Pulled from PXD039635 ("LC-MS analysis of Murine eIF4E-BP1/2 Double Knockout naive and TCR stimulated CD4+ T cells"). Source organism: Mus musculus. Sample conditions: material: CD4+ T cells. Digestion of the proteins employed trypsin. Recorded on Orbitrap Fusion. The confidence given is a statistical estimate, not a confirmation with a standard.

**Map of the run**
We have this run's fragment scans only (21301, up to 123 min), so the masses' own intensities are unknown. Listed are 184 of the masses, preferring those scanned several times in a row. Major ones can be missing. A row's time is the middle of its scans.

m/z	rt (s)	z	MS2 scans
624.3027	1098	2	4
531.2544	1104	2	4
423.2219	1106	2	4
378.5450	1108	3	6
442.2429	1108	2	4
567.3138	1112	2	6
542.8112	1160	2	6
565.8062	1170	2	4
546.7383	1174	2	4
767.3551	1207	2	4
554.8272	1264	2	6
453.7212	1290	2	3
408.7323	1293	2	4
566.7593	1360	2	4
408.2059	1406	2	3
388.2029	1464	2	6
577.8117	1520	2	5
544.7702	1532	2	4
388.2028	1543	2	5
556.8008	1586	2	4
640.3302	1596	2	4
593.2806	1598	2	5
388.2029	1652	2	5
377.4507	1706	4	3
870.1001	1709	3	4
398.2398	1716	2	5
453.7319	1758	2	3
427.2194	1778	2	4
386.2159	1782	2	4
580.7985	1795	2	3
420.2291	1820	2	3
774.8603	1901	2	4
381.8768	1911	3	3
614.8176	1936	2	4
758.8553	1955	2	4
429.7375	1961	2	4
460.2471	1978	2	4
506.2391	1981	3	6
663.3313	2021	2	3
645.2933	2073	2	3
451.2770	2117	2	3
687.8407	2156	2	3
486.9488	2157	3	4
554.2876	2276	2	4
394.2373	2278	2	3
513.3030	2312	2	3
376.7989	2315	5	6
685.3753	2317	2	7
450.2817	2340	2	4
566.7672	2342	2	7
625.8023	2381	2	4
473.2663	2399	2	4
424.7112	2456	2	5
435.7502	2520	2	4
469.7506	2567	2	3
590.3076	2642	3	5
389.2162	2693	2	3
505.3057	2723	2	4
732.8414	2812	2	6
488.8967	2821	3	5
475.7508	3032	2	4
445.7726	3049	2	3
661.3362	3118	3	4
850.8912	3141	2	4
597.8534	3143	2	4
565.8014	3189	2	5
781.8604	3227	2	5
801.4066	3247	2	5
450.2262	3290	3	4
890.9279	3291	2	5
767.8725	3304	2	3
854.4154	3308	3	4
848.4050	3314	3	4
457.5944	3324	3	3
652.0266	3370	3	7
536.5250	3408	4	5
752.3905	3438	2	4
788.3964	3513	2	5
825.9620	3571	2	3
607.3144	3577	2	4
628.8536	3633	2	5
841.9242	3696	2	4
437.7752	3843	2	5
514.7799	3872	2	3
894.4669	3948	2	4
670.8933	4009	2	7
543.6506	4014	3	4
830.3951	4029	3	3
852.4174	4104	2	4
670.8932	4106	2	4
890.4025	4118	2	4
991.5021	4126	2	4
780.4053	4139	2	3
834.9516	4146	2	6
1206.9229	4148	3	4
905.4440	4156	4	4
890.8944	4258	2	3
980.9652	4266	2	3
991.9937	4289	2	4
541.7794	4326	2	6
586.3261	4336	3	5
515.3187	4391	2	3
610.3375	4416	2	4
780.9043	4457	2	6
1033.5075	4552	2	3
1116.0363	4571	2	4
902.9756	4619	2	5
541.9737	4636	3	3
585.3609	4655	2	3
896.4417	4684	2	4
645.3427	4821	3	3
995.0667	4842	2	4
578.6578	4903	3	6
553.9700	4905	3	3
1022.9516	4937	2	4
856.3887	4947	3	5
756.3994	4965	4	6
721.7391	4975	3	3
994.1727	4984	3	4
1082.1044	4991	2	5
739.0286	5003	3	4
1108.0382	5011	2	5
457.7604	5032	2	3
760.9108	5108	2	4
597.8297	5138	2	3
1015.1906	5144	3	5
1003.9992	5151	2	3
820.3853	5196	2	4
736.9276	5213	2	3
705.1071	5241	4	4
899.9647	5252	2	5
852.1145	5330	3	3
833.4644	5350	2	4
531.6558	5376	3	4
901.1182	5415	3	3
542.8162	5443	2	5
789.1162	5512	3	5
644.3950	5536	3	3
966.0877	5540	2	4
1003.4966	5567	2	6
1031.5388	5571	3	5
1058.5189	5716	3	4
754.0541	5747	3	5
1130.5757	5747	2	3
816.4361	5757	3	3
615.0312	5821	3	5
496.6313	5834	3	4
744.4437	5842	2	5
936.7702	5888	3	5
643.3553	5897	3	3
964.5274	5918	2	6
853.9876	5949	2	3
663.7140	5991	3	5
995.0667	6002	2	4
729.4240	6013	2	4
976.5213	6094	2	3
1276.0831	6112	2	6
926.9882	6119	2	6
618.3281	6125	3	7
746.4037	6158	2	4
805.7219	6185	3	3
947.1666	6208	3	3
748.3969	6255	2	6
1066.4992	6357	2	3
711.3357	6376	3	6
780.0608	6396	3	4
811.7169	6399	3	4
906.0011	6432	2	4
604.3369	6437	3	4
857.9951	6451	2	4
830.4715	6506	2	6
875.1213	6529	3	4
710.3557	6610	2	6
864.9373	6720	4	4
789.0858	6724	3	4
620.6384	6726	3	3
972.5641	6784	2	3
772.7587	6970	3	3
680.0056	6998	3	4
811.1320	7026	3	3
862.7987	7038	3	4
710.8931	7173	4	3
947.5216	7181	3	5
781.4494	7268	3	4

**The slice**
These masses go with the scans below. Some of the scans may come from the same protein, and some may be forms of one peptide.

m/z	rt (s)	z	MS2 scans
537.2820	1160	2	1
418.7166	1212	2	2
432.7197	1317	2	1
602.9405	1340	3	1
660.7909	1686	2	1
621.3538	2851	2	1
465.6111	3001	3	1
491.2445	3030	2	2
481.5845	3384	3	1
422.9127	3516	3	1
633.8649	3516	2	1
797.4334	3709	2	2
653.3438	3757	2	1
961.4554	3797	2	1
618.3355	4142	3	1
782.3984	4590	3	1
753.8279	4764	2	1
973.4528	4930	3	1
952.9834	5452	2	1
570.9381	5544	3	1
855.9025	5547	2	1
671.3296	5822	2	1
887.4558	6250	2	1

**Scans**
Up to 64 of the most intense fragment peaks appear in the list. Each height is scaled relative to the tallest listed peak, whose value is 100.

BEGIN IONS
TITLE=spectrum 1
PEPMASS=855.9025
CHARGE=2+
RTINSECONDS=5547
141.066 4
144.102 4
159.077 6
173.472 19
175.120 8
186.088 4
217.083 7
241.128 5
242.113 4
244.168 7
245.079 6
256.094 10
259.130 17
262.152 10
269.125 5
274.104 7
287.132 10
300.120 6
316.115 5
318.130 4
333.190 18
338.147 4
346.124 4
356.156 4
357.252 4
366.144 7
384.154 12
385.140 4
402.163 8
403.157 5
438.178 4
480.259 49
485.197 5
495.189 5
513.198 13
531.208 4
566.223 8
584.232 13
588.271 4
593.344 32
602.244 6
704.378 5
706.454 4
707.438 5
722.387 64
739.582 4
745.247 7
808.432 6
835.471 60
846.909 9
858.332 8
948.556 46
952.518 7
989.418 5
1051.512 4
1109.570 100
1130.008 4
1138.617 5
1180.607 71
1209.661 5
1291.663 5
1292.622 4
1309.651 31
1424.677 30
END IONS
What it could be:
1. GAGTDEAC[Carboxymethyl]LIEIFASR | 99%
Marked peaks: y9 1109.570, y10 1180.607, y6 722.387, y7 835.471, y4 480.259, y8 948.556, y5 593.344, y11 1309.651, y12 1424.677, y3 333.190, b6-H2O 513.198, b7-H2O 584.232, b5-H2O 384.154, int. GTD-H2O 256.094, y2 262.152, p-H2O++ 846.909, b5 402.163, y1 175.120, b9-H2O 858.332, int. GTD 274.104, b8-H2O 745.247, int. TD 217.083, int. DE 245.079, int. GT 159.077, b7 602.244, b4-H2O 269.125, int. DEA 316.115, y6-H2O 704.378, int. GT-H2O 141.066, int. TDE 346.124, y11-NH3 1292.622, b6 531.208, b3 186.088

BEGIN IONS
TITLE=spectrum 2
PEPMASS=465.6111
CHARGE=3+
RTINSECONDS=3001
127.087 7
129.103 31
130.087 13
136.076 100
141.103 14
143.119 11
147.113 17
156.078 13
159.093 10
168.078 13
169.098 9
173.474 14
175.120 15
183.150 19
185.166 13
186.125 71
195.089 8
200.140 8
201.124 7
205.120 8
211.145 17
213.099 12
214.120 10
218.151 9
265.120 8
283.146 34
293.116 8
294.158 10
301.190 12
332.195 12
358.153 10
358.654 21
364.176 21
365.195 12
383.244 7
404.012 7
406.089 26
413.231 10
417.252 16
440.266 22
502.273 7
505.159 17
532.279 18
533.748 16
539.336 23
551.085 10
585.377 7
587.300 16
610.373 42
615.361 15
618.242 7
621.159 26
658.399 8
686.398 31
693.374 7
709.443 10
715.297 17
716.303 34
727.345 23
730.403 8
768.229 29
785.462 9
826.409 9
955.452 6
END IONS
What it could be:
1. KVLC[Carboxymethyl]LAVAVGHVK | 99%
Marked peaks: y6 610.373, b6 686.398, y1-H2O 129.103, y5 539.336, y4 440.266, y1 147.113, b2-NH3 211.145, b5 615.361, y1-NH3 130.087, y7 709.443, b7 785.462, a6 658.399, b4 502.273, y3 383.244

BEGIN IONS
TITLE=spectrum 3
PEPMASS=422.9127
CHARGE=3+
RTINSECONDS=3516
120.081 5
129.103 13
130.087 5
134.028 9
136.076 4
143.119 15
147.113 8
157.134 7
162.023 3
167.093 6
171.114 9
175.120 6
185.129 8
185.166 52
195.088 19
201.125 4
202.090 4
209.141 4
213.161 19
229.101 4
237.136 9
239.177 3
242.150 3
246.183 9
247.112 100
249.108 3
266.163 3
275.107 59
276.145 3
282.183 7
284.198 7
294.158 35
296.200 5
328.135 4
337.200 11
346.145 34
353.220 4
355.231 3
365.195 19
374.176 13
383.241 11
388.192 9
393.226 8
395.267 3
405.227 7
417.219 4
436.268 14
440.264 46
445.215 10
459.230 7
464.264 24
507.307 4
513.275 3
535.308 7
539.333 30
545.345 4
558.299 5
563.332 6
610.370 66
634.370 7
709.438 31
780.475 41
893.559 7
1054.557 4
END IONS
Compared with scan 2, the neutral mass is about 128.10 Da lighter. Recurring here: scan 2's y1, y3, y4, y5, y6 and y7. Moved by the same mass: that scan's b4 to 374.176 (b3 here), b6 to 558.299 (b5 here).
What it could be:
1. VLC[Carboxymethyl]LAVAVGHVK | 99%
Marked peaks: y6 610.370, a2 185.166, y4 440.264, y8 780.475, int. VGH 294.158, int. C[Carboxymethyl]LA 346.145, y7 709.438, y5 539.333, b2 213.161, int. AVGH 365.195, b3 374.176, y1-H2O 129.103, y3 383.241, int. C[Carboxymethyl]LAV 445.215, int. LC[Carboxymethyl]L 388.192, y2 246.183, int. VGHV 393.226, y1 147.113, y9 893.559, int. LAV 284.198, int. LC[Carboxymethyl]LA 459.230, b5 558.299, y1-NH3 130.087, int. AVA 242.150

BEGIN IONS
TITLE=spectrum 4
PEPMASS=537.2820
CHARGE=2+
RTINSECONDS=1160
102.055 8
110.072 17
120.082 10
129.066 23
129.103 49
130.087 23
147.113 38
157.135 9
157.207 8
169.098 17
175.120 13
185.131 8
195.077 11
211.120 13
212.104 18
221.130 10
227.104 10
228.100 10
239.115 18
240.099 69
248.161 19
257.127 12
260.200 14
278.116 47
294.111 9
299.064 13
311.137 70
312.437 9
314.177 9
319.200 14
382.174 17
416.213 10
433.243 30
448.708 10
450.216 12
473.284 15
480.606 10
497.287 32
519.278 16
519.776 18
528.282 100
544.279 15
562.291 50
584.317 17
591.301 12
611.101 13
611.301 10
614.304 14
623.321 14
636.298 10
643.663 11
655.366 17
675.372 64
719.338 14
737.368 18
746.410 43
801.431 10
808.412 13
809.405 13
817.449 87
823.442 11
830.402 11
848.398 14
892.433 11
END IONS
What it could be:
1. QQAALENATK | 99%
Marked peaks: p-H2O++ 528.282, y8 817.449, b3-NH3 311.137, b2-NH3 240.099, y6 675.372, y5 562.291, y1-H2O 129.103, y7 746.410, y1 147.113, y4 433.243, y1-NH3 130.087, y2 248.161, b2-H2O 239.115, b7-H2O 737.368, b4-NH3 382.174, y5-H2O 544.279, b6-H2O 623.321, y3 319.200, b8-H2O 808.412, b2 257.127, y4-NH3 416.213, int. AL-CO 157.135, int. AL 185.131, imm(E) 102.055

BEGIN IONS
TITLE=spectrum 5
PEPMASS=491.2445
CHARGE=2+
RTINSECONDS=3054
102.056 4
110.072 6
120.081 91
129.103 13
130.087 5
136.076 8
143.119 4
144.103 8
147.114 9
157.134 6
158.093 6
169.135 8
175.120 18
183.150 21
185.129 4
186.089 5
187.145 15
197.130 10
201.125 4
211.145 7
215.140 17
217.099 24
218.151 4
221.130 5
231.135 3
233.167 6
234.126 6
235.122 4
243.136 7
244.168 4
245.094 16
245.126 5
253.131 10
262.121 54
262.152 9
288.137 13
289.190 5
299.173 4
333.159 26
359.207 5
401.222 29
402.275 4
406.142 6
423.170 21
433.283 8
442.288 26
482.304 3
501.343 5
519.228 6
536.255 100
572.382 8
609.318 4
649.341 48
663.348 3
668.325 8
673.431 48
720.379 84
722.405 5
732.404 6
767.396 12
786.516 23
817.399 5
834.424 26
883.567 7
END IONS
What it could be:
1. FNAILC[Carboxymethyl]SR | 99%
Marked peaks: y4 536.255, imm(F) 120.081, y6 720.379, b2 262.121, y5 649.341, b3 333.159, y7 834.424, y3 423.170, y1 175.120, b2-NH3 245.094, y2 262.152, y4-NH3 519.228, a2 234.126, y1-NH3 158.093, y3-NH3 406.142, int. AI-CO 157.134, y7-NH3 817.399, int. NA 186.089, y2-NH3 245.126, int. NAI 299.173, int. AI 185.129
Probably mixed in: VPITAVIAAK [z=2] - y1 147.114, b2 197.130, y2 218.151, y3 289.190, y4 402.275, b5 482.304, y5 501.343, y6 572.382, y7 673.431, y8 786.516, y9 883.567

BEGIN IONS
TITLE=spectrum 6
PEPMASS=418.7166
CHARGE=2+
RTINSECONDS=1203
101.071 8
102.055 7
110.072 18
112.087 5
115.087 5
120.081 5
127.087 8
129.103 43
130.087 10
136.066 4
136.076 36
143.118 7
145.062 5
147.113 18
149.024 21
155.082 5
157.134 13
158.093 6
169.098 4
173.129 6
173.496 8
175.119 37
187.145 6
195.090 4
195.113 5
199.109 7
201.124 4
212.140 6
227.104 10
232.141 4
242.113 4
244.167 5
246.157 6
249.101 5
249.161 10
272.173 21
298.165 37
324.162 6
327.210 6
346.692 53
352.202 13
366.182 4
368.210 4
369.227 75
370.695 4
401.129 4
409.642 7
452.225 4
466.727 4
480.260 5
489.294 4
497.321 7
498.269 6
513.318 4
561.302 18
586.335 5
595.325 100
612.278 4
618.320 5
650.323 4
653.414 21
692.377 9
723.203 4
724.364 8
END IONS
What it could be:
1. SGPPEPPR | 99%
Marked peaks: y5 595.325, y3 369.227, y6++ 346.692, y5++ 298.165, y1 175.119, y2 272.173, y3-NH3 352.202, int. PE 227.104, y6 692.377, int. GP-CO 127.087, imm(E) 102.055, int. PE-CO 199.109, y1-NH3 158.093, y4 498.269, int. GP 155.082, int. PP 195.113, y4-H2O 480.260, imm(R-NH3) 112.087, b2 145.062, b3 242.113

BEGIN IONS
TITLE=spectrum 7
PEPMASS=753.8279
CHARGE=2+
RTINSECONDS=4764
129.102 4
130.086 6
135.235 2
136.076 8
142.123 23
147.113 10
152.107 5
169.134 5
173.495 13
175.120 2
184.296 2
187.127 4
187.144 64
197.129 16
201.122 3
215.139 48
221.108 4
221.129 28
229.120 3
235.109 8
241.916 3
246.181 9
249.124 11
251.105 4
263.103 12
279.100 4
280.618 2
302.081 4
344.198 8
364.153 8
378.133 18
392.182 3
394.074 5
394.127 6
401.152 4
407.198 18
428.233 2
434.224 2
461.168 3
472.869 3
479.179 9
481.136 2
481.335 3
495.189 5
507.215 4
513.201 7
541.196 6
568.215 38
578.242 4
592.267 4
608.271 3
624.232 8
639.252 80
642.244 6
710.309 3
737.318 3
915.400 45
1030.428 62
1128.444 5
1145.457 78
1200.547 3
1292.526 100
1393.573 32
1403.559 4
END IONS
What it could be:
1. ITFDDYIAC[Carboxymethyl]C[Carboxymethyl]VK | 99%
Marked peaks: y10 1292.526, y5 639.252, y9 1145.457, a2 187.144, y8 1030.428, b2 215.139, y7 915.400, y4 568.215, y11 1393.573, int. TF-CO 221.129, int. FDD 378.133, y3 407.198, b2-H2O 197.129, int. FD 263.103, int. TF 249.124, y1 147.113, y2 246.181, int. TFDD 479.179, int. TFD 364.153, b3-H2O 344.198, imm(Y) 136.076, int. FD-CO 235.109, y1-NH3 130.086, int. FDDY 541.196, int. DDY 394.127, int. AC[Carboxymethyl]C[Carboxymethyl] 394.074, int. DY-CO 251.105, y1-H2O 129.102, b5 592.267, int. DDYI 507.215, int. DY 279.100, b6-H2O 737.318, int. DYI 392.182

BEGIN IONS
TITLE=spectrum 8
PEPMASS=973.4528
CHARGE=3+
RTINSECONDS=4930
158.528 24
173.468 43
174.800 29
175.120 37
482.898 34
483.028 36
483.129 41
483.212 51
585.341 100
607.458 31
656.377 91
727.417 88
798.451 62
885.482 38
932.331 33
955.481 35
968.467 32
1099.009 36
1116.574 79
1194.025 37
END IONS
What it could be:
1. DNFGSSFSAAPYVSSDGLGSSSAAAPLEAR | 60%
Marked peaks: y5 585.341, y6 656.377, y7 727.417, y12 1116.574, y8 798.451, y9 885.482, y1 175.120, y10-NH3 955.481

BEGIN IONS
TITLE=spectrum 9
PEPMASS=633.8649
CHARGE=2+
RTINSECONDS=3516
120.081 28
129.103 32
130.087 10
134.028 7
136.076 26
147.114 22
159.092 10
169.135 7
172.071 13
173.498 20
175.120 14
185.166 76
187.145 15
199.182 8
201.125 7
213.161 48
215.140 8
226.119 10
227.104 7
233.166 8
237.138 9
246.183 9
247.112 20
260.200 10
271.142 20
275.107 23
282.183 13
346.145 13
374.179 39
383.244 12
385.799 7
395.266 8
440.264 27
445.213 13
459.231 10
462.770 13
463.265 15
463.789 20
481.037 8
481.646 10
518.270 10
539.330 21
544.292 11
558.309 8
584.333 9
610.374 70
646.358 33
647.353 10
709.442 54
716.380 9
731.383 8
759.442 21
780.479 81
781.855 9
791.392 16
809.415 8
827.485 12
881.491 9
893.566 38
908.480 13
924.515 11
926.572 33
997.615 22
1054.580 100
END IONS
Same neutral mass as scan 3, at another charge and at about the same time. Shared peaks include scan 3's y2, y3, y4, y5, y6, y7, y8 and y9.
What it could be:
1. VLC[Carboxymethyl]LAVAVGHVK | 99%
Marked peaks: y10 1054.580, y8 780.479, a2 185.166, y6 610.374, y7 709.442, b2 213.161, b3 374.179, y9 893.566, y1-H2O 129.103, y4 440.264, int. LC[Carboxymethyl] 275.107, y1 147.114, y5 539.330, int. LC[Carboxymethyl]-CO 247.112, int. C[Carboxymethyl]LAV 445.213, int. C[Carboxymethyl]LA 346.145, b8 827.485, y3 383.244, int. LC[Carboxymethyl]LA 459.231, y1-NH3 130.087, y2 246.183, y11++ 584.333, int. HV 237.138, b5 558.309

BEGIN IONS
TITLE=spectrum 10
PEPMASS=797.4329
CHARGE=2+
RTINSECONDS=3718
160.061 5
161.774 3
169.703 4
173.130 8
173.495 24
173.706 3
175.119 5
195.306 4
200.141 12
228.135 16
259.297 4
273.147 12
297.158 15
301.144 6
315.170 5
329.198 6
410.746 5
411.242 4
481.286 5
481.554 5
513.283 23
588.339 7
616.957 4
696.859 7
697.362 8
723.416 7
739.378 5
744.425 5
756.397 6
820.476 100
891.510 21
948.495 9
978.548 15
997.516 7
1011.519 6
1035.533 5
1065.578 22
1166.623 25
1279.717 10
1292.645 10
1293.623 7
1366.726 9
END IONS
What it could be:
1. NLSLTSSAPPLPSPGR | 99%
Marked peaks: y8 820.476, y12 1166.623, y5 513.283, y11 1065.578, y9 891.510, b2 228.135, b3-H2O 297.158, y10 978.548, a2 200.141, y13 1279.717, y14 1366.726, y7 723.416, y3 329.198, b8-H2O 756.397, b3 315.170, y1 175.119, y8++ 410.746

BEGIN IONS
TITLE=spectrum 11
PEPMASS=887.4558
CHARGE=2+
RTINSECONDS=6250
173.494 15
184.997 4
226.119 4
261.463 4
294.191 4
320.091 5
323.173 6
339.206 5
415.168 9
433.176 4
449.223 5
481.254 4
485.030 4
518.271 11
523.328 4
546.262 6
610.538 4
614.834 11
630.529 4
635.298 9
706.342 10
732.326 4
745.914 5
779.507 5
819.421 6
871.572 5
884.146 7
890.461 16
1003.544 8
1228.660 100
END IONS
What it could be:
1. LGC[Carboxymethyl]TLPQLAIAWC[Carboxymethyl]LR | 99%
Marked peaks: y10 1228.660, y7 890.461, y10++ 614.834, y5 706.342, b4-H2O 415.168, y4 635.298, y8 1003.544, y6 819.421, b5 546.262, int. LPQ 339.206, int. GC[Carboxymethyl]T 320.091, y3 449.223, int. PQLAI 523.328, b4 433.176, int. PQ 226.119

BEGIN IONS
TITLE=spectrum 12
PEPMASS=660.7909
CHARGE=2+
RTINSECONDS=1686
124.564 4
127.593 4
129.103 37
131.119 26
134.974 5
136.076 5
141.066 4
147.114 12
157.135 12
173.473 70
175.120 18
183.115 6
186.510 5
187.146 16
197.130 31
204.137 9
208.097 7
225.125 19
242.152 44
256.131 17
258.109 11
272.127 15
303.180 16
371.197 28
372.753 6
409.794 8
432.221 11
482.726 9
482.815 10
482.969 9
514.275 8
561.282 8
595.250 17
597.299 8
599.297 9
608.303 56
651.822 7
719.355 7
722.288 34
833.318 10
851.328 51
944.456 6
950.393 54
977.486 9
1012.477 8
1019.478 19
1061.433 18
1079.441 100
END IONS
What it could be:
1. LQEVEC[Carboxymethyl]EEQR | 99%
Marked peaks: y8 1079.441, y7 950.393, y6 851.328, b2 242.152, y5 722.288, b3 371.197, b2-NH3 225.125, y1 175.120, y8-H2O 1061.433, y9-H2O++ 595.250, y2 303.180, y3 432.221, int. QE 258.109, y6-H2O 833.318

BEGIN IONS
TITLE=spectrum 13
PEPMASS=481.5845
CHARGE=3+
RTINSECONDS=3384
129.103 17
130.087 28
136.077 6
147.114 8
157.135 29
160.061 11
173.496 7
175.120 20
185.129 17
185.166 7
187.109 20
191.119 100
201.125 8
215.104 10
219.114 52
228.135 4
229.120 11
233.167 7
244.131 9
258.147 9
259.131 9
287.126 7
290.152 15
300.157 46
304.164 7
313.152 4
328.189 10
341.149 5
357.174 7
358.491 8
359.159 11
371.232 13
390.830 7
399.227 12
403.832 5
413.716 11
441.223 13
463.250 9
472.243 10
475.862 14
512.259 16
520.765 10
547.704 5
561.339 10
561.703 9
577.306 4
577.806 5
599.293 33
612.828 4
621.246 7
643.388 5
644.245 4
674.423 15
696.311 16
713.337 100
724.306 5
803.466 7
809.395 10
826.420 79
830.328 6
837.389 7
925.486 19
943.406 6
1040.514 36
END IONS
What it could be:
1. AFALDVINSAHER | 99%
Marked peaks: a2 191.119, y6 713.337, y7 826.420, b2 219.114, int. ALD 300.157, y9 1040.514, y5 599.293, int. AL-CO 157.135, int. DV-CO 187.109, y1 175.120, y8 925.486, int. AL 185.129, y6-NH3 696.311, y4 512.259, b3 290.152, y3 441.223, int. ALDV 399.227, y7++ 413.716, int. LD 229.120, y9++ 520.765, int. DV 215.104, int. LDV 328.189, y7-NH3 809.395, y8++ 463.250, int. LD-CO 201.125, y2 304.164, y6++ 357.174, y10++ iso1 577.806, y10++ 577.306, int. IN 228.135, y11++ 612.828

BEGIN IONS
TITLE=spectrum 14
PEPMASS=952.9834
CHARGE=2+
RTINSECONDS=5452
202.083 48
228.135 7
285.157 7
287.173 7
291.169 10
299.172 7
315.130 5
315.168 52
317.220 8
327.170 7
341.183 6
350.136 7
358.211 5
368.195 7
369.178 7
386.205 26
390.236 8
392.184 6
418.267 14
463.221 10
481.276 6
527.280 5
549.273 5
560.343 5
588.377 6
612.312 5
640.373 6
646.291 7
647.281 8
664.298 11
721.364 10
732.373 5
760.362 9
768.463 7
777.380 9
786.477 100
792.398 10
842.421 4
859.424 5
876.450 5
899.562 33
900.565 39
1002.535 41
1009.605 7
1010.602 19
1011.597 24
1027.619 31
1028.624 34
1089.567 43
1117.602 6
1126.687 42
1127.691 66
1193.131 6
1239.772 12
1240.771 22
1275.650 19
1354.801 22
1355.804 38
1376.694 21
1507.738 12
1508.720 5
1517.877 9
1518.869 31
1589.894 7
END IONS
What it could be:
1. IGVGAMTWSPLAC[Carboxymethyl]GIVSGK | 99%
Marked peaks: y11 1089.567, y10 1002.535, y13 1376.694, y12 1275.650, y14 1507.738, y7 721.364, y3 291.169, y8 792.398, y4 390.236, y6 560.343, y17-NH3++ 859.424
Probably mixed in: SNLAYDIVQLPTGLTGIK [z=2] - b2 202.083, b3 315.168, y3 317.220, b4 386.205, y4 418.267, b5 549.273, y6 588.377, b6 664.298, b7 777.380, y8 786.477, b8 876.450, y9 899.562, y10 1027.619, b10 1117.602, y11 1126.687, y12 1239.772, y13 1354.801, y14 1517.877

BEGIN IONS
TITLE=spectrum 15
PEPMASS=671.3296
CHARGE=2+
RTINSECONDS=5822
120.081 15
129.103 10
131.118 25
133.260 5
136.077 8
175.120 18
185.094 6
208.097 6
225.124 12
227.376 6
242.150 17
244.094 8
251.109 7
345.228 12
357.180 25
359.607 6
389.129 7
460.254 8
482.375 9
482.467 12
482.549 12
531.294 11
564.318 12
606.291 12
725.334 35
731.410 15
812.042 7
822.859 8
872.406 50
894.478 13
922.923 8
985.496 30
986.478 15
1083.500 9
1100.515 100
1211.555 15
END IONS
What it could be:
1. LQDLFC[Carboxymethyl]FLER | 99%
Marked peaks: y8 1100.515, y6 872.406, y5 725.334, y7 985.496, b3 357.180, y1 175.120, b2 242.150, imm(F) 120.081, y9-NH3 1211.555, y4 564.318, b2-NH3 225.124, int. QD 244.094

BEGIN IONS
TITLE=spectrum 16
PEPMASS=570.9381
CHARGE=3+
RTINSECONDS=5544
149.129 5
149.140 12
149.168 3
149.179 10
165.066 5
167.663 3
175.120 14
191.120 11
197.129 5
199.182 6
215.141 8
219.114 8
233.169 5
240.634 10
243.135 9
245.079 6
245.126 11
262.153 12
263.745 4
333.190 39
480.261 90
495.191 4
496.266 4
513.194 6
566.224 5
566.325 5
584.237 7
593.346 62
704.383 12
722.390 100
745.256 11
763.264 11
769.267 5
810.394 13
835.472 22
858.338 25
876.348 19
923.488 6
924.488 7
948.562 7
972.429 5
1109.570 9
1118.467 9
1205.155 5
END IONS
The same neutral mass as scan 1, in a different charge state and at about the same time. Recurring here: scan 1's y2, y3, y4, y5, y6, y7, y8 and y9.
What it could be:
1. GAGTDEAC[Carboxymethyl]LIEIFASR | 99%
Marked peaks: y6 722.390, y4 480.261, y5 593.346, y3 333.190, b9-H2O 858.338, y7 835.472, b9 876.348, y1 175.120, y6-H2O 704.383, y2 262.153, y2-NH3 245.126, b8 763.264, int. FA-CO 191.120, b8-H2O 745.256, y4++ 240.634, b11 1118.467, int. IE 243.135, y9 1109.570, int. IE-CO 215.141, int. FA 219.114, b7-H2O 584.237, y8 948.562, int. DE 245.079, b6-H2O 513.194

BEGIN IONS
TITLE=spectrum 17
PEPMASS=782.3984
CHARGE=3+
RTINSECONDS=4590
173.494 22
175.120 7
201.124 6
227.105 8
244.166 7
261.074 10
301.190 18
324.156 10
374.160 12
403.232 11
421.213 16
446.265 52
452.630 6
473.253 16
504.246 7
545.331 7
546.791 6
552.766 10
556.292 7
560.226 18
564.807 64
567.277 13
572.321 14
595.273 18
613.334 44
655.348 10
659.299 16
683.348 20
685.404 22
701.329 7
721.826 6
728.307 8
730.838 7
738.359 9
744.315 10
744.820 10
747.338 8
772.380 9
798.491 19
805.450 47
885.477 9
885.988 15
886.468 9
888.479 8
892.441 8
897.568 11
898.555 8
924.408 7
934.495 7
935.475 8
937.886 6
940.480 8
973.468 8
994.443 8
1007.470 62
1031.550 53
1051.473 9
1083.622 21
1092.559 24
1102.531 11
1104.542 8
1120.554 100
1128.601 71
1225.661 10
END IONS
What it could be:
1. FYFHPISDLPPPEPYVPTTK | 99%
Marked peaks: b9 1120.554, y10 1128.601, y10++ 564.807, b8 1007.470, y9 1031.550, y4 446.265, y7 805.450, y11++ 613.334, a9 1092.559, int. PPEPYV 683.348, b4 595.273, int. PPPE 421.213, a4 567.277, y7++ 403.232, b9-H2O 1102.531, int. PPE 324.156, y11 1225.661, b7 892.441, int. PE 227.105, y10-NH3++ 556.292, y8 934.495, y5 545.331, b8++ 504.246, int. IS 201.124

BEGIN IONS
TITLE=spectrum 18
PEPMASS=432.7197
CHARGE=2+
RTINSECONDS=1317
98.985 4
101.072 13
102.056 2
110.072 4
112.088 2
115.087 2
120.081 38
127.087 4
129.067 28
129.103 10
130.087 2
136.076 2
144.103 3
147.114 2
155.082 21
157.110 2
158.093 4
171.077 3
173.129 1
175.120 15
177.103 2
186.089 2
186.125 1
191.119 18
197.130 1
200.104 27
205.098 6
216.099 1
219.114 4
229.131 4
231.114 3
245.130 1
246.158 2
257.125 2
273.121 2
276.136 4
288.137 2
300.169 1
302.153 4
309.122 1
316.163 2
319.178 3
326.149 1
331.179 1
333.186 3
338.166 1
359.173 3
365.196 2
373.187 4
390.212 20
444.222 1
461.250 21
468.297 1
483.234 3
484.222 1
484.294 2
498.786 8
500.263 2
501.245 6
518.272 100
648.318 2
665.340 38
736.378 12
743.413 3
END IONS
What it could be:
1. GAAFGAGSAR | 99%
Marked peaks: y6 518.272, imm(F) 120.081, y7 665.340, b2 129.067, b3 200.104, y5 461.250, y4 390.212, int. AF-CO 191.119, y1 175.120, a2 101.072, y8 736.378, int. FG 205.098, y6-NH3 501.245, y4-NH3 373.187, int. AFG 276.136, y1-NH3 158.093, y2-NH3 229.131, int. AF 219.114, y3 333.186, y3-NH3 316.163, int. GAG 186.089, y6-H2O 500.263, y7-NH3 648.318, y2 246.158, imm(R-NH3) 112.088, int. FG-CO 177.103, int. GAGS 273.121, y1-H2O 157.110, int. AGS 216.099, y5-NH3 444.222

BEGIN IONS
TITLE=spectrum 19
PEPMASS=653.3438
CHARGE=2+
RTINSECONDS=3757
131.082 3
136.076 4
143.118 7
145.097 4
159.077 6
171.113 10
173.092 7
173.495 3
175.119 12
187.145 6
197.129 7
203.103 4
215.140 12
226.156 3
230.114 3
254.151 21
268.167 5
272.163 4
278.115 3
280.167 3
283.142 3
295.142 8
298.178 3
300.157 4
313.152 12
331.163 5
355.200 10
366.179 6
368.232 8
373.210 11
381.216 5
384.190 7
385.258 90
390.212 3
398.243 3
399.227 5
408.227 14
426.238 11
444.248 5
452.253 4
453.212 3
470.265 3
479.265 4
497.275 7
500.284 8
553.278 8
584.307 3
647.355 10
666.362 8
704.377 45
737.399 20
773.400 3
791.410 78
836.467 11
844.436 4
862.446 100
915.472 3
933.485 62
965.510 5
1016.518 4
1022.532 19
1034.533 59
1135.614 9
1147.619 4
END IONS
What it could be:
1. GTITAASGFDPLR | 99%
Marked peaks: y8 862.446, y3 385.258, y7 791.410, y9 933.485, y10 1034.533, y6 704.377, b3-H2O 254.151, int. TI 215.140, y1 175.119, b4 373.210, b5-H2O 426.238, b4-H2O 355.200, y5 647.355, y3-NH3 368.232, y4 500.284, int. TA 173.092, b6-H2O 497.275, int. TI-H2O 197.129, int. TI-CO 187.145, b2 159.077, b5 444.248, int. TAAS 331.163, int. TA-CO 145.097, y11 1147.619, y8-H2O 844.436, b3 272.163, y10-H2O 1016.518, b7-H2O 584.307, y9-H2O 915.472, y7-H2O 773.400, int. AAS 230.114, a2 131.082

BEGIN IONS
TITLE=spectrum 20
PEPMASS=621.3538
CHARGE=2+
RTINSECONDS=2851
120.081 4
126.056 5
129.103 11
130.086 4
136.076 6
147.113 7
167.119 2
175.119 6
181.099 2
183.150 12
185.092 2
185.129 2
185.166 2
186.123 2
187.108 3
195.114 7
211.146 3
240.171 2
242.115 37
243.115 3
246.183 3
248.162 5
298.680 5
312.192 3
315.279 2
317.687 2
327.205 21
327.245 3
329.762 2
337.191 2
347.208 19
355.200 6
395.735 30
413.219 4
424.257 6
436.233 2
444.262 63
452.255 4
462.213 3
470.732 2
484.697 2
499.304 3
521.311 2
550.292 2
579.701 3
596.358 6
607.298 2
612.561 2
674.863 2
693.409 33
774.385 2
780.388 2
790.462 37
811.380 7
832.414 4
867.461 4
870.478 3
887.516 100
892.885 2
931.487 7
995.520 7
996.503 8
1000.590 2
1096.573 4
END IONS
What it could be:
1. SGPLPPPPPINR | 99%
Marked peaks: y8 887.516, y8++ 444.262, y7 790.462, b3 242.115, y6 693.409, y7++ 395.735, a4 327.205, y6++ 347.208, int. PL-CO 183.150, int. PP 195.114, b4 355.200, y5 596.358, a5 424.257, y1 175.119, b5 452.255, int. PL 211.146, y4 499.304, b4-H2O 337.191, int. PP-CO 167.119

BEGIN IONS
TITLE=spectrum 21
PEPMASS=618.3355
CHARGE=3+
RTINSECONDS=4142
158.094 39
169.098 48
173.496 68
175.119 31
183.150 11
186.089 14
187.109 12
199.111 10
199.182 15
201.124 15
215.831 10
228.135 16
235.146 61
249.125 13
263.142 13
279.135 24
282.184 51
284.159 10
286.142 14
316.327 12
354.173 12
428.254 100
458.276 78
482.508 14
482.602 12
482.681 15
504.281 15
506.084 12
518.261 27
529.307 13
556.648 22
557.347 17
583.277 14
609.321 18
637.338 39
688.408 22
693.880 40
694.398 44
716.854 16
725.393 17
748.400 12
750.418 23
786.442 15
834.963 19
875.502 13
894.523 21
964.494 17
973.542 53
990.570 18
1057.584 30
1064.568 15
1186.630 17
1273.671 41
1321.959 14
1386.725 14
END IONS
What it could be:
1. NAPALISEYSLHVPSVR | 99%
Marked peaks: y4 458.276, int. PAL 282.184, y6 694.398, y11 1273.671, y12++ 693.880, y11++ 637.338, a2 158.094, y1 175.119, y9 1057.584, y13++ 750.418, y15+++ 556.648, y8 894.523, y5 557.347, y10 1186.630, b2 186.089, y12 1386.725, y9++ 529.307, b4 354.173

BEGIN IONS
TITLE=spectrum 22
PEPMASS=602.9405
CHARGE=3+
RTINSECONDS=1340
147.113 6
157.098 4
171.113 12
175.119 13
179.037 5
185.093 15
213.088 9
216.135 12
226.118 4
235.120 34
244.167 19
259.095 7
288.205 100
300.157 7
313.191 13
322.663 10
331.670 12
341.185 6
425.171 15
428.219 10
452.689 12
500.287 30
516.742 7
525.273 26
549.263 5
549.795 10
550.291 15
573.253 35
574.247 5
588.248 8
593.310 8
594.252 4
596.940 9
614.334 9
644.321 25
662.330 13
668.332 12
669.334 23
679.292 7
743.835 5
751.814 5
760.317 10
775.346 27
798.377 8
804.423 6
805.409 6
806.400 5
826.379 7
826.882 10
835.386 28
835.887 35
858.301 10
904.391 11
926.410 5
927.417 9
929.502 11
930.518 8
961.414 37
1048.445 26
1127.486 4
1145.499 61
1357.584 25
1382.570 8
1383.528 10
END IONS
What it could be:
1. HPSKPDPSGEC[Carboxymethyl]NPDLR | 99%
Marked peaks: y2 288.205, y10 1145.499, y8 961.414, y10++ 573.253, y15++ iso1 835.887, b2 235.120, y4 500.287, y15++ 835.386, y6 775.346, y9 1048.445, int. PSKPD 525.273, b6-H2O 644.321, y12 1357.584, int. PS 185.093, b6 662.330, y1 175.119, int. PSK 313.191, int. SK 216.135, b6++ 331.670, y7 904.391, b6-H2O++ 322.663, y15-H2O++ iso1 826.882, b14++ 760.317, int. SKPD 428.219, y5 614.334, int. PD 213.088, p-H2O+++ 596.940, b11-H2O++ 588.248, b10++ 516.742, y12++ 679.292, y15-H2O++ 826.379, int. KPD 341.185, y10-H2O 1127.486, int. PS-CO 157.098

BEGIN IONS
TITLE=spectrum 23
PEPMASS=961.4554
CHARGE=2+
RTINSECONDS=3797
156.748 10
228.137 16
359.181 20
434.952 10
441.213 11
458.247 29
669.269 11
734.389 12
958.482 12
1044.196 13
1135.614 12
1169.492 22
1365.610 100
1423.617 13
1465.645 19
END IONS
What it could be:
1. QVMVVPVGPTC[Carboxymethyl]DEYAQK | 90%
Marked peaks: y12 1365.610, b4 458.247, y10 1169.492, b3 359.181, b2 228.137, b4-NH3 441.213

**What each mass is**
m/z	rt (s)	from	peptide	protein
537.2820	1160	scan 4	QQAALENATK	Exosc10
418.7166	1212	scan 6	SGPPEPPR	Wipf1
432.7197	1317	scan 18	GAAFGAGSAR	Wipf1
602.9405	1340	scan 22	HPSKPDPSGEC[Carboxymethyl]NPDLR	Rbbp4
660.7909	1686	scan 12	LQEVEC[Carboxymethyl]EEQR	Snx1
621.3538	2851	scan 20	SGPLPPPPPINR	Wipf1
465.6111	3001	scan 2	KVLC[Carboxymethyl]LAVAVGHVK	Rpl10a
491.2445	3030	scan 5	FNAILC[Carboxymethyl]SR	Anxa11
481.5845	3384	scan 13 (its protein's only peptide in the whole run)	AFALDVINSAHER	Ppa2 (rests on one peptide)
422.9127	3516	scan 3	VLC[Carboxymethyl]LAVAVGHVK	Rpl10a
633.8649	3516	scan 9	VLC[Carboxymethyl]LAVAVGHVK	Rpl10a
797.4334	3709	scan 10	NLSLTSSAPPLPSPGR	Wipf1
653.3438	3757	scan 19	GTITAASGFDPLR	Anxa11
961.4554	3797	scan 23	QVMVVPVGPTC[Carboxymethyl]DEYAQK	Tars1
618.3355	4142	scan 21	NAPALISEYSLHVPSVR	Itprip
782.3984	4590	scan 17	FYFHPISDLPPPEPYVPTTK	Wipf1
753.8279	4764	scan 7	ITFDDYIAC[Carboxymethyl]C[Carboxymethyl]VK	Sri
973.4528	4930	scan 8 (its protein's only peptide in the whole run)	DNFGSSFSAAPYVSSDGLGSSSAAAPLEAR (uncertain)	Cdk13, if the peptide is right (rests on one peptide)
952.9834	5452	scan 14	IGVGAMTWSPLAC[Carboxymethyl]GIVSGK	Kcnab2
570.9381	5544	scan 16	GAGTDEAC[Carboxymethyl]LIEIFASR	Anxa11
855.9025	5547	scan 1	GAGTDEAC[Carboxymethyl]LIEIFASR	Anxa11
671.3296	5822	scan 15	LQDLFC[Carboxymethyl]FLER	Itprip
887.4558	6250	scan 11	LGC[Carboxymethyl]TLPQLAIAWC[Carboxymethyl]LR	Kcnab2

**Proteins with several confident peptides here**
- Scans 1, 5, 16 and 19: 3 peptides of Annexin A11 (Anxa11, P97384). These scans cover residues 190-202, 285-300 and 377-384 of its 503 residues.
- Scans 2, 3 and 9: 2 peptides of Large ribosomal subunit protein uL1 (Rpl10a, P53026). These scans cover residues 161-173 of its 217 residues.
- Scans 6, 10, 17, 18 and 20: 5 peptides of WAS/WASL-interacting protein family member 1 (Wipf1, Q8K1I7). These scans cover residues 160-167, 220-229, 328-343, 366-377 and 444-463 of its 493 residues.
- Scans 11 and 14: 2 peptides of Voltage-gated potassium channel subunit beta-2 (Kcnab2, P62482). These scans cover residues 236-254 and 299-313 of its 367 residues.
- Scans 15 and 21: 2 peptides of Inositol 1,4,5-trisphosphate receptor-interacting protein (Itprip, Q3TNL8). These scans cover residues 461-470 and 529-545 of its 555 residues.